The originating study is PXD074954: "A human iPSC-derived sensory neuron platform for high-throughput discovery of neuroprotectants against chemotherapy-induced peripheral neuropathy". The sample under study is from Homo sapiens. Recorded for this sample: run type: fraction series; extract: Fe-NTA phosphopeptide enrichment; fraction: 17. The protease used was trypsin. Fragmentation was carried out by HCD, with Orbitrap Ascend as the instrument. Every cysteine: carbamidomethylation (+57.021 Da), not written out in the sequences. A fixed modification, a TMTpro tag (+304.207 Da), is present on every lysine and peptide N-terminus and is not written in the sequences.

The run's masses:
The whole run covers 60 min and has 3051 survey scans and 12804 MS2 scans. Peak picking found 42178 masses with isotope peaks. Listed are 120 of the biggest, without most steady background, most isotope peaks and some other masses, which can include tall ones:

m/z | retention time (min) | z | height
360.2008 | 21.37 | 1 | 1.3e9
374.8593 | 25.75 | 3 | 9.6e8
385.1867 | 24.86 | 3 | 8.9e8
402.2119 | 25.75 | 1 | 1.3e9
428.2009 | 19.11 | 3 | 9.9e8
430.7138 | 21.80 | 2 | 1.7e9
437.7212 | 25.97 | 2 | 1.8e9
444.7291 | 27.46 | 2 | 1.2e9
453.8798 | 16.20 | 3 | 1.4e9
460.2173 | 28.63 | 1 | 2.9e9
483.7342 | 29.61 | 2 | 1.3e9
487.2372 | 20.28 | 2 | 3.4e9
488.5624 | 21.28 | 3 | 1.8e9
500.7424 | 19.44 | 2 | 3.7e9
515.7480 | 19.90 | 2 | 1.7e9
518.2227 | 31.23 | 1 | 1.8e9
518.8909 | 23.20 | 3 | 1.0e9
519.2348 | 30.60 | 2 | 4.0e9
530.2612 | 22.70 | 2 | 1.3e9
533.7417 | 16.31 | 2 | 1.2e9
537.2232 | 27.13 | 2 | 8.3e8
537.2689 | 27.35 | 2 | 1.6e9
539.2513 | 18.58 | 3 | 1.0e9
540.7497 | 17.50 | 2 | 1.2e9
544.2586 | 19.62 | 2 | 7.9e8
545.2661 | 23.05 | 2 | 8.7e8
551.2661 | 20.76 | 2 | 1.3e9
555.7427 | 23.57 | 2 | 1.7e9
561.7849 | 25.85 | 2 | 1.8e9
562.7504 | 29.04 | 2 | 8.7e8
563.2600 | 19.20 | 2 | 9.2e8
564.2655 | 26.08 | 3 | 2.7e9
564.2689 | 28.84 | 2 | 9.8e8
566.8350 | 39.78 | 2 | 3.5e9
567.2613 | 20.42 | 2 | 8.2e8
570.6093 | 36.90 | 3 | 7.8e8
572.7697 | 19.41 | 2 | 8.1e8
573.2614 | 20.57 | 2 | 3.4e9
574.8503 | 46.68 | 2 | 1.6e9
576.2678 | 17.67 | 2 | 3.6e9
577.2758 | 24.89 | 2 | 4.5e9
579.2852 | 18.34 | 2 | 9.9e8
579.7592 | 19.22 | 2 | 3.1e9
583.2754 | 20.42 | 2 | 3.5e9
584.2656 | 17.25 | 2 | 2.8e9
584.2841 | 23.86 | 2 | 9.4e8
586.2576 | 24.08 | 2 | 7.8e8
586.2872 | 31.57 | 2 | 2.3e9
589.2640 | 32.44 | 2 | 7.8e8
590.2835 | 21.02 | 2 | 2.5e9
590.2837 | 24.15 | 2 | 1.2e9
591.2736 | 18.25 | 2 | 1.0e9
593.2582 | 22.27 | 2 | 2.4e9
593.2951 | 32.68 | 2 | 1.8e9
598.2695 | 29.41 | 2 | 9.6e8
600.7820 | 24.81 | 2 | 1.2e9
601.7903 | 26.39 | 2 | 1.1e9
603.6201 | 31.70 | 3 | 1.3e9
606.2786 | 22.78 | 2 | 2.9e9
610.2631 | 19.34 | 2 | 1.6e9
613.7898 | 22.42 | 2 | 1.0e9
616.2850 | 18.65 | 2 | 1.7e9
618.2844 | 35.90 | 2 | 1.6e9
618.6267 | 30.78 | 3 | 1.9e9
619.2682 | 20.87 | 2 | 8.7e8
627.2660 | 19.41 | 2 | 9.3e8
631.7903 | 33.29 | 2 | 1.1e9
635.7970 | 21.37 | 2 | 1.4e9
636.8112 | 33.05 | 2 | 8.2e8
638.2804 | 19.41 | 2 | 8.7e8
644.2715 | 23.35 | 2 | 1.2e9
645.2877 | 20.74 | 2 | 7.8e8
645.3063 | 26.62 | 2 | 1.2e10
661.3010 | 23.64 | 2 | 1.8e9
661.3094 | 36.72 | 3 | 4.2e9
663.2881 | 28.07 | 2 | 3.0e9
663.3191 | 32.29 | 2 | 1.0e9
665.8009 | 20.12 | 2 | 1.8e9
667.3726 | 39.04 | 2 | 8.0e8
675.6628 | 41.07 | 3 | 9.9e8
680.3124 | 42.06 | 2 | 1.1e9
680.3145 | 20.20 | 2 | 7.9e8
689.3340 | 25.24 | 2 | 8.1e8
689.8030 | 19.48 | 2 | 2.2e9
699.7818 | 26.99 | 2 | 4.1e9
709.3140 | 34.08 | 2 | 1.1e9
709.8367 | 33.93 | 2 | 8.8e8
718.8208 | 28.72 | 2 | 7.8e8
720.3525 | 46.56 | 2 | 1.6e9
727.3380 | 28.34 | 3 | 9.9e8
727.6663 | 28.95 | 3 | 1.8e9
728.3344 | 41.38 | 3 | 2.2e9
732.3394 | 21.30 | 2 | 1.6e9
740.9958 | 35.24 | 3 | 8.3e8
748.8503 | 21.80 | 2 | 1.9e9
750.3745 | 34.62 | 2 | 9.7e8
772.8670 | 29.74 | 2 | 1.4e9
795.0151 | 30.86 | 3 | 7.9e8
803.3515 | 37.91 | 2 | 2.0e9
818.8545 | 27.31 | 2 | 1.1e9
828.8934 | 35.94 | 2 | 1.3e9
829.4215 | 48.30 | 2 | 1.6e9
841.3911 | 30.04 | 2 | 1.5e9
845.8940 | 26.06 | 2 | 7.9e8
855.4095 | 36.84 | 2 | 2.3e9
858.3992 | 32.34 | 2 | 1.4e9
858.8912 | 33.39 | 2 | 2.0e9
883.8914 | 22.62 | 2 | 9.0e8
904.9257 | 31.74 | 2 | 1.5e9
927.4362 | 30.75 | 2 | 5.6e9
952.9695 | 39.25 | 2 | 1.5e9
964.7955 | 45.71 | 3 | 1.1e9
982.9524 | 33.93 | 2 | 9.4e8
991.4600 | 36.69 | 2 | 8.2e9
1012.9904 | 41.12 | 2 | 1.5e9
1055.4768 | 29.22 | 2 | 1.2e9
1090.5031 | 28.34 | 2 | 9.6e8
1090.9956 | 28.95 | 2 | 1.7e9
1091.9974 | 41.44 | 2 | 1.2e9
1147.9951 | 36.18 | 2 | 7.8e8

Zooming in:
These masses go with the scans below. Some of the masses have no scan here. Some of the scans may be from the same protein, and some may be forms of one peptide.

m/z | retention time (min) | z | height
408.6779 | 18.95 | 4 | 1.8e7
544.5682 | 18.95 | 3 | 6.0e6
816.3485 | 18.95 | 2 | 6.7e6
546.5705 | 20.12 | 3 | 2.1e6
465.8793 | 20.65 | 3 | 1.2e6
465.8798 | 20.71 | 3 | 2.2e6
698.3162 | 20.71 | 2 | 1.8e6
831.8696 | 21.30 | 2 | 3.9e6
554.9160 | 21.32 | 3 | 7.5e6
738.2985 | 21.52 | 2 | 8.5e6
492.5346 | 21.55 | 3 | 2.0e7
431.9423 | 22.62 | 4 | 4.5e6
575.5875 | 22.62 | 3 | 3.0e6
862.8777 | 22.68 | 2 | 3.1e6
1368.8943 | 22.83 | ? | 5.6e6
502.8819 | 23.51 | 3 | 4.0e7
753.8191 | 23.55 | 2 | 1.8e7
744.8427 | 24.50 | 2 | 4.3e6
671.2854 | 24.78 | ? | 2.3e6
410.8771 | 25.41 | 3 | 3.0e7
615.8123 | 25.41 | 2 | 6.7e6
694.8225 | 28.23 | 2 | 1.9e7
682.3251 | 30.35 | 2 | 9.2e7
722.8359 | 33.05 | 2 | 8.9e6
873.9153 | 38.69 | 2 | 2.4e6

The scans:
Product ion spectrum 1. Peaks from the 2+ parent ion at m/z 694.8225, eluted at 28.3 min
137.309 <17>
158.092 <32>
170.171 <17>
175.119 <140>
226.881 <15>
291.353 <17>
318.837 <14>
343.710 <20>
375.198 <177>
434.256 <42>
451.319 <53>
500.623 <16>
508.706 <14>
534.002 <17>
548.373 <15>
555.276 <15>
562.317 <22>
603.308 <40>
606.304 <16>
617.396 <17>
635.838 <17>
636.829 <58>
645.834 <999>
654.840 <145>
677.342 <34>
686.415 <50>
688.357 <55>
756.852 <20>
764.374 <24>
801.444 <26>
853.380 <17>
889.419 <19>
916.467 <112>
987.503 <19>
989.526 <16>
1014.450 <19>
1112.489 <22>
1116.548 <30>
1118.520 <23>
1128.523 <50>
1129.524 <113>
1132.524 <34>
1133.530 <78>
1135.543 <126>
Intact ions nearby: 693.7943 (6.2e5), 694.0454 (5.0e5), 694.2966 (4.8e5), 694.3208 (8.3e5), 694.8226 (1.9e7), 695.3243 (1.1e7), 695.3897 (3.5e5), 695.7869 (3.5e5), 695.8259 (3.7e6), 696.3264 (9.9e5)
Matches:
#1 EQGS(+79.97)LDAER (confidence 95%)
From: LIM domain-containing protein ajuba (AJUBA, Q96IF1)
Explained peaks: 175.119 -> y1, 375.198 -> y3, 603.308 -> y5, 434.256 -> b1, 562.317 -> b2, 1014.450 -> b6, 158.092 -> y1-NH3, 688.357 -> b4-H3PO4, 801.444 -> b5-H3PO4, 916.467 -> b6-H3PO4, 987.503 -> b7-H3PO4, 1116.548 -> b8-H3PO4, 645.834 -> prec-H3PO4++

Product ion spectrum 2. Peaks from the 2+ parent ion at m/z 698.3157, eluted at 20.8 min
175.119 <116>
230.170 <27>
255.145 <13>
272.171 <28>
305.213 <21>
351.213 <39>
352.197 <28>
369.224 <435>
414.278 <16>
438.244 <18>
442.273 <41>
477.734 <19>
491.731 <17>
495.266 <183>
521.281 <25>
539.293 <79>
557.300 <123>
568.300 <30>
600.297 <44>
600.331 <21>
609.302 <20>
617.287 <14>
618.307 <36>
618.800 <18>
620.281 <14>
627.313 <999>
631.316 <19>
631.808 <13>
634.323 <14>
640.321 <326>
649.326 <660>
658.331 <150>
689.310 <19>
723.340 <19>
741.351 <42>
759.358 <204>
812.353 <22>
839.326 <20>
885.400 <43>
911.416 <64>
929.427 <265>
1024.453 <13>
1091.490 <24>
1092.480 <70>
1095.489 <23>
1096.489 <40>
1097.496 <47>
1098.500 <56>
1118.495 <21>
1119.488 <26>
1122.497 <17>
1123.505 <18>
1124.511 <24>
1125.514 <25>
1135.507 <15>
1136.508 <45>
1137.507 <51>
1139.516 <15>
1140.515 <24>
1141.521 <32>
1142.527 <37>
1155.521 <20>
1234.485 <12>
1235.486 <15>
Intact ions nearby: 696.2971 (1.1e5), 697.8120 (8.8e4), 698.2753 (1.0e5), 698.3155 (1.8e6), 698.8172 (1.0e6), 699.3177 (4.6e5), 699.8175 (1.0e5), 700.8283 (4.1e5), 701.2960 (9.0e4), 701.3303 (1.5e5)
Matches:
#1 HDSDTS(+79.97)PPR (confidence 98%)
From: BUD13 homolog (BUD13, Q9BRD0)
Explained peaks: 175.119 -> y1, 272.171 -> y2, 369.224 -> y3, 839.326 -> y7, 442.273 -> b1, 557.300 -> b2, 759.358 -> b4, 255.145 -> y2-NH3, 351.213 -> y3-H2O, 352.197 -> y3-NH3, 438.244 -> y4-H3PO4, 539.293 -> b2-H2O, 741.351 -> b4-H2O, 929.427 -> b6-H3PO4, 414.278 -> a1, 649.326 -> prec-H3PO4++, 689.310 -> prec-H2O++, 305.213 -> intact tag

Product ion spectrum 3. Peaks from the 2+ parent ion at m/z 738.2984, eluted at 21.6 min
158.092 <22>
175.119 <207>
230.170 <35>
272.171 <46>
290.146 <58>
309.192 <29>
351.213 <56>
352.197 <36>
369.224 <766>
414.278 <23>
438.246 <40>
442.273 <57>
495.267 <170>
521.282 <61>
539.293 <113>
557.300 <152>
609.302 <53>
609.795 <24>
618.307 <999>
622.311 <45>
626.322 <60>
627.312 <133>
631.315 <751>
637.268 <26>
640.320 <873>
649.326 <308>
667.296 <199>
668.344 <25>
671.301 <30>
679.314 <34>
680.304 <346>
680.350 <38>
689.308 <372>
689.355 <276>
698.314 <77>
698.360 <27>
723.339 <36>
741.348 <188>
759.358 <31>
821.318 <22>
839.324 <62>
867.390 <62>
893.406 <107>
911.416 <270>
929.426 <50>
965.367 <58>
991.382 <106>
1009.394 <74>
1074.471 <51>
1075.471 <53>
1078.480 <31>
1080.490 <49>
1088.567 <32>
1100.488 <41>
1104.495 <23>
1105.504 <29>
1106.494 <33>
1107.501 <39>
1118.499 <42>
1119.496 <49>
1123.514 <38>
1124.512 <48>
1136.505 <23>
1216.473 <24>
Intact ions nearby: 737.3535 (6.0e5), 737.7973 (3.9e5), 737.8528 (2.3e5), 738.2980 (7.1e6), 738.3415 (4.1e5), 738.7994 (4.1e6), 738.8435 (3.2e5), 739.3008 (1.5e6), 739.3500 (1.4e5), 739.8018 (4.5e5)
Compared with scan 2, this peptide measures about 79.97 Da heavier. Recurring here: scan 2's b1, b2, y1, y2 and y3. Shifted by that mass: that scan's b4 to 839.324.
Matches:
#1 HDS(+79.97)DTS(+79.97)PPR (confidence 99%)
From: BUD13 homolog (BUD13, Q9BRD0)
Explained peaks: 175.119 -> y1, 272.171 -> y2, 369.224 -> y3, 637.268 -> y5, 442.273 -> b1, 557.300 -> b2, 839.324 -> b4, 158.092 -> y1-NH3, 351.213 -> y3-H2O, 352.197 -> y3-NH3, 438.246 -> y4-H3PO4, 539.293 -> b2-H2O, 626.322 -> b3-H3PO4, 741.348 -> b4-H3PO4, 821.318 -> b4-H2O, 1009.394 -> b6-H3PO4, 414.278 -> a1, 689.308 -> prec-H3PO4++

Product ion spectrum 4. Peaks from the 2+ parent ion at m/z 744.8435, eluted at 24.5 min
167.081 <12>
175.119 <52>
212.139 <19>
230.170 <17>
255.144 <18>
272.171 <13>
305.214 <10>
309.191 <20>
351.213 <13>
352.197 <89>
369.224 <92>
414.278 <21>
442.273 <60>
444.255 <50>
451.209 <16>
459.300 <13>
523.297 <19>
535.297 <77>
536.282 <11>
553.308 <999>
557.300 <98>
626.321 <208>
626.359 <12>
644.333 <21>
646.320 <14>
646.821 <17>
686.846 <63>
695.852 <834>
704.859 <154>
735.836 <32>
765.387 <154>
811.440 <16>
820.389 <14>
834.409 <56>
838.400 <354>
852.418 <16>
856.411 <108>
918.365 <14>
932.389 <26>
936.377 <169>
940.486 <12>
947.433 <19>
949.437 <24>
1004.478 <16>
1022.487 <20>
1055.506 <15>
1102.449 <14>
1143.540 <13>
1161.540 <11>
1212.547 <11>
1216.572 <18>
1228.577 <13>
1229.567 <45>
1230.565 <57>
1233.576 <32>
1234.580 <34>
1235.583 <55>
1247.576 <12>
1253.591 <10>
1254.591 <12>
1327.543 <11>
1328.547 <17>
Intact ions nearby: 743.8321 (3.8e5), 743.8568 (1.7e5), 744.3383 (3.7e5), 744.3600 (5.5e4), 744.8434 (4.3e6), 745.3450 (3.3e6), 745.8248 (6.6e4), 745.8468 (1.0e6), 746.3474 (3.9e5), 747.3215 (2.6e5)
Matches:
#1 HDS(+79.97)PDPSPPR (confidence 99%)
From: BUD13 homolog (BUD13, Q9BRD0)
Explained peaks: 175.119 -> y1, 272.171 -> y2, 369.224 -> y3, 553.308 -> y5, 765.387 -> y7, 932.389 -> y8, 442.273 -> b1, 557.300 -> b2, 936.377 -> b5, 255.144 -> y2-NH3, 351.213 -> y3-H2O, 352.197 -> y3-NH3, 535.297 -> y5-H2O, 536.282 -> y5-NH3, 834.409 -> y8-H3PO4, 949.437 -> y9-H3PO4, 626.321 -> b3-H3PO4, 838.400 -> b5-H3PO4, 918.365 -> b5-H2O, 1022.487 -> b7-H3PO4, 1102.449 -> b7-H2O, 414.278 -> a1, 695.852 -> prec-H3PO4++, 735.836 -> prec-H2O++, 305.214 -> intact tag

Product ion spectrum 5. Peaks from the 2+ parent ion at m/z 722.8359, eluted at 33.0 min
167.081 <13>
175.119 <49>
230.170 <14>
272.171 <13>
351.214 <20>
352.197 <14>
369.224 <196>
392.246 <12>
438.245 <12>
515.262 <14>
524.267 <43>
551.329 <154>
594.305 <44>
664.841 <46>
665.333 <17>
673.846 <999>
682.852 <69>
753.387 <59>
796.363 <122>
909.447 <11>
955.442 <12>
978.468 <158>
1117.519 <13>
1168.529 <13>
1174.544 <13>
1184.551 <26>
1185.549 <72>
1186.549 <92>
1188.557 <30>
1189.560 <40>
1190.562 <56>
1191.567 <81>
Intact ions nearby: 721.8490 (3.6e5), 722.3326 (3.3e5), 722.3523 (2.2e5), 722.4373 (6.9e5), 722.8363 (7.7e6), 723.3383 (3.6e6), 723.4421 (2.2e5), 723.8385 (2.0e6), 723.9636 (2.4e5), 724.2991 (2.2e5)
Matches:
#1 SSDSDLS(+79.97)PPR (confidence 99%)
From: BUD13 homolog (BUD13, Q9BRD0)
Explained peaks: 175.119 -> y1, 272.171 -> y2, 369.224 -> y3, 392.246 -> b1, 594.305 -> b3, 796.363 -> b5, 909.447 -> b6, 351.214 -> y3-H2O, 352.197 -> y3-NH3, 438.245 -> y4-H3PO4, 551.329 -> y5-H3PO4, 753.387 -> y7-H3PO4, 955.442 -> y9-H3PO4, 978.468 -> b7-H3PO4, 673.846 -> prec-H3PO4++

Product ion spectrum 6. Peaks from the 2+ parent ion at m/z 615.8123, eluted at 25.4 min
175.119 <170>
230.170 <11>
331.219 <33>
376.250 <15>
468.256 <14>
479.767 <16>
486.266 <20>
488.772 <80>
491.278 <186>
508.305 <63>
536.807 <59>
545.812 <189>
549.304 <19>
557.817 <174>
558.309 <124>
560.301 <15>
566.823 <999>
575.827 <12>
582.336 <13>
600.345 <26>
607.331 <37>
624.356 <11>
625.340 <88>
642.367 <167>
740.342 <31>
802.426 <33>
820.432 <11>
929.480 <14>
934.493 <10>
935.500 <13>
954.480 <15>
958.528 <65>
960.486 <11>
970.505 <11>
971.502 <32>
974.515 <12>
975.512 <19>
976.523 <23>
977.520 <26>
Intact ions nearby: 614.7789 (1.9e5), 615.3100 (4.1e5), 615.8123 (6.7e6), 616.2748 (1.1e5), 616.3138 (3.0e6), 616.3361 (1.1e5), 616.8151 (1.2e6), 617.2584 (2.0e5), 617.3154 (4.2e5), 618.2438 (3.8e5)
Matches:
#1 ADS(+79.97)IERR (confidence 99%)
From: Spectrin beta chain, non-erythrocytic 2 (SPTBN2, O15020)
Explained peaks: 175.119 -> y1, 331.219 -> y2, 740.342 -> y5, 376.250 -> b1, 491.278 -> b2, 642.367 -> y5-H3PO4, 560.301 -> b3-H3PO4, 802.426 -> b5-H3PO4, 958.528 -> b6-H3PO4, 479.767 -> b6-H3PO4++, 566.823 -> prec-H3PO4++

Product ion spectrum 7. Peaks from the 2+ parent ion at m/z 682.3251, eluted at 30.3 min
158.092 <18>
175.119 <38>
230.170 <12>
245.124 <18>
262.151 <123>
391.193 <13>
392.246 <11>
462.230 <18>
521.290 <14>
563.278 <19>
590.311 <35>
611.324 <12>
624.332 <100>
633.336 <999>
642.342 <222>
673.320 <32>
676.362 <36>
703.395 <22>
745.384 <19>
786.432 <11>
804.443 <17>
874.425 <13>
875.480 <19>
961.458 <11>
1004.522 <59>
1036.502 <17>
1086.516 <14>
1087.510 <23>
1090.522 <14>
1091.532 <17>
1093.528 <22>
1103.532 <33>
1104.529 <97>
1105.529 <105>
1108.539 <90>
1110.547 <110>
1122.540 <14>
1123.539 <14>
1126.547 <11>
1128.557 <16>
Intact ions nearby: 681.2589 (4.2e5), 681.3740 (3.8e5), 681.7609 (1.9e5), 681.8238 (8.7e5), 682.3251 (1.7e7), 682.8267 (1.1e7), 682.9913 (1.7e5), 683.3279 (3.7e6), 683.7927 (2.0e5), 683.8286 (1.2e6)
Matches:
#1 SES(+79.97)LTAESR (confidence 99%)
From: Probable E3 ubiquitin-protein ligase HERC1 (HERC1, Q15751)
Explained peaks: 175.119 -> y1, 262.151 -> y2, 391.193 -> y3, 462.230 -> y4, 563.278 -> y5, 676.362 -> y6, 392.246 -> b1, 521.290 -> b2, 158.092 -> y1-NH3, 245.124 -> y2-NH3, 745.384 -> y7-H3PO4, 874.425 -> y8-H3PO4, 590.311 -> b3-H3PO4, 703.395 -> b4-H3PO4, 804.443 -> b5-H3PO4, 875.480 -> b6-H3PO4, 1004.522 -> b7-H3PO4, 633.336 -> prec-H3PO4++, 673.320 -> prec-H2O++

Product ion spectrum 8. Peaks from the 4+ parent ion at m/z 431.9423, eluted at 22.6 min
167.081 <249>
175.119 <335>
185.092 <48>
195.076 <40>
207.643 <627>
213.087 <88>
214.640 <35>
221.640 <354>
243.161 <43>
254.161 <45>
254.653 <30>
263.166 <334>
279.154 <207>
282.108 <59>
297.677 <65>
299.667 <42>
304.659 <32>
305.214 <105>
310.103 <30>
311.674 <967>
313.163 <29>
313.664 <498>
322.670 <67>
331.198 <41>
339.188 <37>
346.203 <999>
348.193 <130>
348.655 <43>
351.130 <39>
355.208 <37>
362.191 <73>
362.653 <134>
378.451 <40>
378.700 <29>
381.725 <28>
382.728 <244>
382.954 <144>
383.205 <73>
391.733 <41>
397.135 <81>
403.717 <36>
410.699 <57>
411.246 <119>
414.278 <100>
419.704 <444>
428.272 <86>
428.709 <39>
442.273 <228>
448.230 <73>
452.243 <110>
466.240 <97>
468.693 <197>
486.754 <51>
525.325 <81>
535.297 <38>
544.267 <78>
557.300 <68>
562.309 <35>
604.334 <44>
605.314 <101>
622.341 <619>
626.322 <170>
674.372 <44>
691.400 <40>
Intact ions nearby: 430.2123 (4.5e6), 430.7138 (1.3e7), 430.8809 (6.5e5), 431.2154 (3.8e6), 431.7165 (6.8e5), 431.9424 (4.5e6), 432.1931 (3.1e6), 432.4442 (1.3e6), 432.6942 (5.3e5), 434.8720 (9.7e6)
Against scan 4, the neutral mass is about 236.07 Da heavier. Shared peaks include scan 4's b1, b2 and y1.
Matches:
#1 HDS(+79.97)PDPS(+79.97)PPRR (confidence 99%)
From: BUD13 homolog (BUD13, Q9BRD0)
Explained peaks: 175.119 -> y1, 428.272 -> y3, 214.640 -> y3++, 525.325 -> y4, 263.166 -> y4++, 442.273 -> b1, 221.640 -> b1++, 557.300 -> b2, 279.154 -> b2++, 362.653 -> b3++, 468.693 -> b5++, 411.246 -> y3-NH3, 254.653 -> y4-NH3++, 297.677 -> y5-H3PO4++, 691.400 -> y6-H3PO4, 346.203 -> y6-H3PO4++, 403.717 -> y7-H3PO4++, 452.243 -> y8-H3PO4++, 626.322 -> b3-H3PO4, 313.664 -> b3-H3PO4++, 362.191 -> b4-H3PO4++, 419.704 -> b5-H3PO4++, 414.278 -> a1, 185.092 -> int. PD-CO, 213.087 -> int. PD, 254.161 -> int. PR, 305.214 -> intact tag

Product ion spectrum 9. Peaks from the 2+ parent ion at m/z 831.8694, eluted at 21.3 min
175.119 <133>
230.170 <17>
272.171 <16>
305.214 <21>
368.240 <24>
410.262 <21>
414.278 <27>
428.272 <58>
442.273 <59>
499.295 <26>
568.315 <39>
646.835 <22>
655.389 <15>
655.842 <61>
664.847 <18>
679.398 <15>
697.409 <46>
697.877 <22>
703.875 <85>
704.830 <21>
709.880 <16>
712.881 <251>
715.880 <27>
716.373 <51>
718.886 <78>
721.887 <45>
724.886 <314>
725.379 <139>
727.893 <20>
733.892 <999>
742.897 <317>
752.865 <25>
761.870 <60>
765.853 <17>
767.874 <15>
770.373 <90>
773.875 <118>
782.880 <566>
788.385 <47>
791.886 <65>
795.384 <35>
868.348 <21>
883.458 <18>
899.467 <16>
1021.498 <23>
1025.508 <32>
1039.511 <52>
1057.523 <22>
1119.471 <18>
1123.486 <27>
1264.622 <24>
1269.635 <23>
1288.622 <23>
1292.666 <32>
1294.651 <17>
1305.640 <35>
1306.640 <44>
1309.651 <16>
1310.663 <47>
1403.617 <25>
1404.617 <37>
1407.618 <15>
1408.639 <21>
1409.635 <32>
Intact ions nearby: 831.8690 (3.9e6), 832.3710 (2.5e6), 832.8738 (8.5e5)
Matches:
#1 HGS(+79.97)SDISS(+79.97)PRR (confidence 85%)
#2 HGS(+79.97)SDIS(+79.97)SPRR (confidence 5%)
#3 HGSS(+79.97)DISS(+79.97)PRR (confidence 5%)
Localization is not certain.
From: BUD13 homolog (BUD13, Q9BRD0)
Explained peaks, assuming the first: 175.119 -> y1, 428.272 -> y3, 795.384 -> y6, 442.273 -> b1, 499.295 -> b2, 868.348 -> b5, 410.262 -> y3-H2O, 697.409 -> y6-H3PO4, 899.467 -> y8-H3PO4, 1123.486 -> y10-H3PO4, 568.315 -> b3-H3PO4, 770.373 -> b5-H3PO4, 883.458 -> b6-H3PO4, 414.278 -> a1, 782.880 -> prec-H3PO4++, 305.214 -> intact tag

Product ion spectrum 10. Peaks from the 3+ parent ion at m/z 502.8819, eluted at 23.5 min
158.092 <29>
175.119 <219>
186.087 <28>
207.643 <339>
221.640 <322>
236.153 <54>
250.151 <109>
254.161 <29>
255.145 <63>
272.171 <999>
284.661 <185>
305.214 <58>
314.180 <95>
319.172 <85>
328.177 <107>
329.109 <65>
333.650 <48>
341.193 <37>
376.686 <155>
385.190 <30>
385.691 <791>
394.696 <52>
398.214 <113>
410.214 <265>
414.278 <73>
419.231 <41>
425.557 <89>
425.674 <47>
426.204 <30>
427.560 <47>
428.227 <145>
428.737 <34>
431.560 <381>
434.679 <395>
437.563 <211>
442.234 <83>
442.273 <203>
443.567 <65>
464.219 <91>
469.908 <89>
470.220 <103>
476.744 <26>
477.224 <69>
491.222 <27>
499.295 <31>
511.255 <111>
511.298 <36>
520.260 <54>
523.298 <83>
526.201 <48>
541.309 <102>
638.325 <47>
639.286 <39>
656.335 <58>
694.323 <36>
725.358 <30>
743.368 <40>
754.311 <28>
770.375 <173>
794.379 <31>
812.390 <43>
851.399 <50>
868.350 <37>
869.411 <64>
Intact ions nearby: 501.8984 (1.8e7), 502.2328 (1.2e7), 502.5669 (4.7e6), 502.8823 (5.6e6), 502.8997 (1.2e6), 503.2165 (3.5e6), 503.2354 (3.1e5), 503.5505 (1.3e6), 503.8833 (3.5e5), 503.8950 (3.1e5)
Against scan 9, the neutral mass is about 156.10 Da lighter. Shared peaks include that scan's b1, b2, b5 and y1. Shifted by that mass: scan 9's y3 to 272.171 (y2 here), y6 to 639.286 (y5 here).
Matches:
#1 HGS(+79.97)SDISS(+79.97)PR (confidence 98%)
From: BUD13 homolog (BUD13, Q9BRD0)
Explained peaks: 175.119 -> y1, 272.171 -> y2, 526.201 -> y4, 639.286 -> y5, 754.311 -> y6, 442.273 -> b1, 221.640 -> b1++, 499.295 -> b2, 250.151 -> b2++, 333.650 -> b3++, 868.350 -> b5, 434.679 -> b5++, 491.222 -> b6++, 158.092 -> y1-NH3, 254.161 -> y2-H2O, 255.145 -> y2-NH3, 341.193 -> y3-H3PO4, 428.227 -> y4-H3PO4, 541.309 -> y5-H3PO4, 656.335 -> y6-H3PO4, 743.368 -> y7-H3PO4, 284.661 -> b3-H3PO4++, 328.177 -> b4-H3PO4++, 770.375 -> b5-H3PO4, 385.691 -> b5-H3PO4++, 425.674 -> b5-H2O++, 442.234 -> b6-H3PO4++, 414.278 -> a1, 470.220 -> prec-H3PO4+++, 305.214 -> intact tag

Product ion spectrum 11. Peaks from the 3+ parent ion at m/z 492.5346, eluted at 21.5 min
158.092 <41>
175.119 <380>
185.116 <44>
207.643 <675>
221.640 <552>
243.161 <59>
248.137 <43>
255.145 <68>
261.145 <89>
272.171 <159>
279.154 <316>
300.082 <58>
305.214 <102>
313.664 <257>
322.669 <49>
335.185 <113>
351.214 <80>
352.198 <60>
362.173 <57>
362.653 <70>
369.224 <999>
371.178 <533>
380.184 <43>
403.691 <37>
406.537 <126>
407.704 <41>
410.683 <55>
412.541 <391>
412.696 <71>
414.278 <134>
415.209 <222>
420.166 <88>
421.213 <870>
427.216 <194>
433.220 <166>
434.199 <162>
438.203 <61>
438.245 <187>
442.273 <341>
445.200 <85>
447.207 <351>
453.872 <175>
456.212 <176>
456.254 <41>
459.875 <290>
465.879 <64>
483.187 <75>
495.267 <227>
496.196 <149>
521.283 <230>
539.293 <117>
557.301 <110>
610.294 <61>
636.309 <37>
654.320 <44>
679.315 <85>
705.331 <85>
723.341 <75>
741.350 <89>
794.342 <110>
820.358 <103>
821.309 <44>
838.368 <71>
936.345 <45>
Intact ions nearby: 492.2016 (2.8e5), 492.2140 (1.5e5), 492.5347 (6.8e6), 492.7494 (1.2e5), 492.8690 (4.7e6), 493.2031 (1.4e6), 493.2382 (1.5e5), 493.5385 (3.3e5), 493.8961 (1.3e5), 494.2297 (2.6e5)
The same neutral mass as scan 3, in a different charge state and at about the same time. The peaks in common include scan 3's b1, b2, y1, y2 and y3.
Matches:
#1 HDS(+79.97)DTS(+79.97)PPR (confidence 85%)
#2 HDS(+79.97)DT(+79.97)SPPR (confidence 10%)
Localization is not certain.
From: BUD13 homolog (BUD13, Q9BRD0)
Explained peaks, assuming the first: 175.119 -> y1, 272.171 -> y2, 369.224 -> y3, 185.116 -> y3++, 442.273 -> b1, 221.640 -> b1++, 557.301 -> b2, 279.154 -> b2++, 362.653 -> b3++, 420.166 -> b4++, 158.092 -> y1-NH3, 255.145 -> y2-NH3, 351.214 -> y3-H2O, 352.198 -> y3-NH3, 438.245 -> y4-H3PO4, 654.320 -> y6-H3PO4, 936.345 -> y8-H3PO4, 539.293 -> b2-H2O, 313.664 -> b3-H3PO4++, 741.350 -> b4-H3PO4, 821.309 -> b4-H2O, 371.178 -> b4-H3PO4++, 414.278 -> a1, 459.875 -> prec-H3PO4+++, 305.214 -> intact tag

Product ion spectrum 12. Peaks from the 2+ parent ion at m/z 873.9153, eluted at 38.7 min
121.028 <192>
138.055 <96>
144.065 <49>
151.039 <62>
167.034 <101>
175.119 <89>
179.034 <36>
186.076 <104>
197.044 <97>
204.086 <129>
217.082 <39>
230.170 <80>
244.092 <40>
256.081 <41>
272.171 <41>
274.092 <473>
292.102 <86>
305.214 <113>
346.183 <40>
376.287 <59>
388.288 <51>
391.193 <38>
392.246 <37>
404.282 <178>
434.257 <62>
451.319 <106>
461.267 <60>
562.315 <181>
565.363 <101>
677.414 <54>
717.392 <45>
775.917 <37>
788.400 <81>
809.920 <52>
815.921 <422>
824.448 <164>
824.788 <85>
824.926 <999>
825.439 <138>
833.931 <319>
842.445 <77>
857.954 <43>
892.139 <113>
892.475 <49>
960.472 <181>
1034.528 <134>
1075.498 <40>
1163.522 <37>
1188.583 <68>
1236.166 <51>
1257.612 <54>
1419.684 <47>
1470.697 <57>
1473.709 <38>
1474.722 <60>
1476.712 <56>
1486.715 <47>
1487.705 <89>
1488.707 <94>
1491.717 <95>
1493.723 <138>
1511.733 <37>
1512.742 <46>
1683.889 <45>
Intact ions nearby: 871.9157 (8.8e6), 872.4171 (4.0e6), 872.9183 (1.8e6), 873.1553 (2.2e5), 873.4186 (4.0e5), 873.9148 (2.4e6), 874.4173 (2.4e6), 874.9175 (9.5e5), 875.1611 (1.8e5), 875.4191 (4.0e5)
Matches:
#1 SS(+79.97)IDNENLVSER (confidence 98%)
From: A-kinase anchor protein 9 (AKAP9, Q99996)
Explained peaks: 175.119 -> y1, 391.193 -> y3, 717.392 -> y6, 960.472 -> y8, 1075.498 -> y9, 1188.583 -> y10, 392.246 -> b1, 1257.612 -> y11-H3PO4, 461.267 -> b2-H3PO4, 1474.722 -> b11-H3PO4, 824.926 -> prec-H3PO4++, 305.214 -> intact tag

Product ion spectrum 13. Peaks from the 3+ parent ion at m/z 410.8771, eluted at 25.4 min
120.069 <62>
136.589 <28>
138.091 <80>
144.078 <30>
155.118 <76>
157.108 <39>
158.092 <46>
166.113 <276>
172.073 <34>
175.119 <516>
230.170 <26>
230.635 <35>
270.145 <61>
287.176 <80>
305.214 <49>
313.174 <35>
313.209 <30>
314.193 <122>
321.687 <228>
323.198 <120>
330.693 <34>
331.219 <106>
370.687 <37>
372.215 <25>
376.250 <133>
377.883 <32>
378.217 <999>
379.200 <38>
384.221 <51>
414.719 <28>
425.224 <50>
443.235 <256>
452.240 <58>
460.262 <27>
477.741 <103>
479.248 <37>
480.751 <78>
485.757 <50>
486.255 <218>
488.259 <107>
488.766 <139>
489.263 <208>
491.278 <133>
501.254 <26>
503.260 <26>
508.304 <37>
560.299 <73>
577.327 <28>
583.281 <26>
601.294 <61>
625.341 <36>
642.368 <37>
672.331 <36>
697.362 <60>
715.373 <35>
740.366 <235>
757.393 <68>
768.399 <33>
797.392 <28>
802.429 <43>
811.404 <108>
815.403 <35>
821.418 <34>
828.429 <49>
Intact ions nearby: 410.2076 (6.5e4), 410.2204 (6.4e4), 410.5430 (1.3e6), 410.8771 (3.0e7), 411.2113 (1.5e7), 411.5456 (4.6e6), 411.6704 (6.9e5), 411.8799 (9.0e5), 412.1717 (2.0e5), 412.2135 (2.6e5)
The same neutral mass as scan 6, at another charge and at about the same time. Recurring here: scan 6's b1, b2, y1 and y2.
Matches:
#1 ADS(+79.97)IERR (confidence 99%)
From: Spectrin beta chain, non-erythrocytic 2 (SPTBN2, O15020)
Explained peaks: 175.119 -> y1, 331.219 -> y2, 166.113 -> y2++, 460.262 -> y3, 230.635 -> y3++, 287.176 -> y4++, 376.250 -> b1, 491.278 -> b2, 157.108 -> y1-H2O, 158.092 -> y1-NH3, 313.209 -> y2-H2O, 314.193 -> y2-NH3, 443.235 -> y3-NH3, 642.368 -> y5-H3PO4, 321.687 -> y5-H3PO4++, 757.393 -> y6-H3PO4, 379.200 -> y6-H3PO4++, 560.299 -> b3-H3PO4, 802.429 -> b5-H3PO4, 378.217 -> prec-H3PO4+++, 305.214 -> intact tag

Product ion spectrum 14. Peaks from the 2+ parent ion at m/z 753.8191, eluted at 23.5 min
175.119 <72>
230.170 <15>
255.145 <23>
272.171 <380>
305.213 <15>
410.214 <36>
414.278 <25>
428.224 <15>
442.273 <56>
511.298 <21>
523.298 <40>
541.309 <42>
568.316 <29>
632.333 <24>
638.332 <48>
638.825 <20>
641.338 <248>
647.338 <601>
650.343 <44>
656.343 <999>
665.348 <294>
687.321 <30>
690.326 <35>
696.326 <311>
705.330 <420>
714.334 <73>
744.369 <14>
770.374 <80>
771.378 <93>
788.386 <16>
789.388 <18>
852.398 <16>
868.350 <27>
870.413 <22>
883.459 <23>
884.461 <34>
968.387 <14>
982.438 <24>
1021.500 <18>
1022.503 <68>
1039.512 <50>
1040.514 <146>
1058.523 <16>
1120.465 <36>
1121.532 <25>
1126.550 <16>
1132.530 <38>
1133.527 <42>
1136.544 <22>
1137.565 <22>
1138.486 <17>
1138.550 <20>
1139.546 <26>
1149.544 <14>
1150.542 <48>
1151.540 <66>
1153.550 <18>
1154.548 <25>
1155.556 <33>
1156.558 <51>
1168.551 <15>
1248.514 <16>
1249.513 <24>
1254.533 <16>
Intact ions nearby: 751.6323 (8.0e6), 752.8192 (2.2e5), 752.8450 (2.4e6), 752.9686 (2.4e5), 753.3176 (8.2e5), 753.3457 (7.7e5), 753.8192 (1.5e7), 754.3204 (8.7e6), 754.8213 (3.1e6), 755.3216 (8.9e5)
The same neutral mass as scan 10, in a different charge state and at about the same time. The peaks in common include that scan's b1, b5, y1 and y2.
Matches:
#1 HGS(+79.97)SDISS(+79.97)PR (confidence 65%)
#2 HGSS(+79.97)DISS(+79.97)PR (confidence 30%)
Localization is not certain.
From: BUD13 homolog (BUD13, Q9BRD0)
Explained peaks, assuming the first: 175.119 -> y1, 272.171 -> y2, 442.273 -> b1, 868.350 -> b5, 255.145 -> y2-NH3, 428.224 -> y4-H3PO4, 541.309 -> y5-H3PO4, 656.343 -> y6-H3PO4, 568.316 -> b3-H3PO4, 770.374 -> b5-H3PO4, 883.459 -> b6-H3PO4, 414.278 -> a1, 305.213 -> intact tag

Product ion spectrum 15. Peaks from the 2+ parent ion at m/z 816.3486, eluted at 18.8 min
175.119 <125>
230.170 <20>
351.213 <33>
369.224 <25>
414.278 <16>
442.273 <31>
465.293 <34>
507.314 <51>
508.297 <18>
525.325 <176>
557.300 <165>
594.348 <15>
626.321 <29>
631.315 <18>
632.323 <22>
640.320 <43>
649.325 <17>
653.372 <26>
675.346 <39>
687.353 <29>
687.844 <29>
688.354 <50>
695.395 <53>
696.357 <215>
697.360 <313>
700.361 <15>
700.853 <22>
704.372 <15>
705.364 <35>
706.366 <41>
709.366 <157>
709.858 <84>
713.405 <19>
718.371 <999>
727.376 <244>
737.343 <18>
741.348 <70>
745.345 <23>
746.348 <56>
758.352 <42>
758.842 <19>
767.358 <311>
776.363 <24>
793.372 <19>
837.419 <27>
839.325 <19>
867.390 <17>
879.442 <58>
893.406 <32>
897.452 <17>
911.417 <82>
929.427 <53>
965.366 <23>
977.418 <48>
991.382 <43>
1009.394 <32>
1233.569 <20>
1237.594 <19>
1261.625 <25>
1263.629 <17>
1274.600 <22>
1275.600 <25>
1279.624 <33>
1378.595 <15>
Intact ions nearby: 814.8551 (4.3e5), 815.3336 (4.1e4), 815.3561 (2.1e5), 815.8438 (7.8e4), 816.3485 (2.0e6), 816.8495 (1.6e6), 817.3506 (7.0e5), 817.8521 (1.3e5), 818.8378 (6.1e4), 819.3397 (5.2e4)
Against scan 3, this peptide measures about 156.10 Da heavier. The peaks in common include that scan's b1, b2, b4 and y1. Moved by the same mass: that scan's y3 to 525.325 (y4 here), y5 to 793.372 (y6 here).
Matches:
#1 HDS(+79.97)DTS(+79.97)PPRR (confidence 98%)
From: BUD13 homolog (BUD13, Q9BRD0)
Explained peaks: 175.119 -> y1, 525.325 -> y4, 793.372 -> y6, 442.273 -> b1, 557.300 -> b2, 839.325 -> b4, 507.314 -> y4-H2O, 508.297 -> y4-NH3, 594.348 -> y5-H3PO4, 695.395 -> y6-H3PO4, 977.418 -> y8-H3PO4, 626.321 -> b3-H3PO4, 741.348 -> b4-H3PO4, 1009.394 -> b6-H3PO4, 414.278 -> a1, 767.358 -> prec-H3PO4++, 351.213 -> int. PPR

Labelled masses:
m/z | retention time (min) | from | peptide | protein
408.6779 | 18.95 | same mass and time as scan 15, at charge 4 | HDS(+79.97)DTS(+79.97)PPRR | BUD13
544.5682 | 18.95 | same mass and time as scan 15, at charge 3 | HDS(+79.97)DTS(+79.97)PPRR | BUD13
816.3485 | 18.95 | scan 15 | HDS(+79.97)DTS(+79.97)PPRR | BUD13
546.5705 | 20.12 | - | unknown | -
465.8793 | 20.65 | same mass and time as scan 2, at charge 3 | HDSDTS(+79.97)PPR | BUD13
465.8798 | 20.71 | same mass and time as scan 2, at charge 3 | HDSDTS(+79.97)PPR | BUD13
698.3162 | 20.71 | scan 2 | HDSDTS(+79.97)PPR | BUD13
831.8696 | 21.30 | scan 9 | HGS(+79.97)SDISS(+79.97)PRR (site uncertain) | BUD13
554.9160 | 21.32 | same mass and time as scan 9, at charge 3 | HGS(+79.97)SDISS(+79.97)PRR (site uncertain) | BUD13
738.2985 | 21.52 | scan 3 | HDS(+79.97)DTS(+79.97)PPR | BUD13
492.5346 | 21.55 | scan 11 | HDS(+79.97)DTS(+79.97)PPR (site uncertain) | BUD13
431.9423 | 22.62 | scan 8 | HDS(+79.97)PDPS(+79.97)PPRR | BUD13
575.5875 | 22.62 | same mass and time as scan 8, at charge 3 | HDS(+79.97)PDPS(+79.97)PPRR | BUD13
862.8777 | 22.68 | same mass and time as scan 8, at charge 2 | HDS(+79.97)PDPS(+79.97)PPRR | BUD13
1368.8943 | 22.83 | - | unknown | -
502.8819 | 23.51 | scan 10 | HGS(+79.97)SDISS(+79.97)PR | BUD13
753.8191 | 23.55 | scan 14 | HGS(+79.97)SDISS(+79.97)PR (site uncertain) | BUD13
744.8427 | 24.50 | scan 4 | HDS(+79.97)PDPSPPR | BUD13
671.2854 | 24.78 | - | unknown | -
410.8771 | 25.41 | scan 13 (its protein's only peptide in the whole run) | ADS(+79.97)IERR | SPTBN2 (rests on one peptide)
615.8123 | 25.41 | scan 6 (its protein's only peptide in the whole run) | ADS(+79.97)IERR | SPTBN2 (rests on one peptide)
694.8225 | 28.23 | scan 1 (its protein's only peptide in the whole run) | EQGS(+79.97)LDAER | AJUBA (rests on one peptide)
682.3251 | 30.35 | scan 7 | SES(+79.97)LTAESR | HERC1
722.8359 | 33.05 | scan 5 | SSDSDLS(+79.97)PPR | BUD13
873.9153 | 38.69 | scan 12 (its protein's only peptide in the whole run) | SS(+79.97)IDNENLVSER | AKAP9 (rests on one peptide)

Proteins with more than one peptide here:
- Scans 2, 3, 4, 5, 8, 9, 10, 11, 14 and 15: 7 peptides of BUD13 homolog (BUD13, Q9BRD0). These scans cover residues 170-179, 195-205, 233-243 and 385-394 of its 619 residues.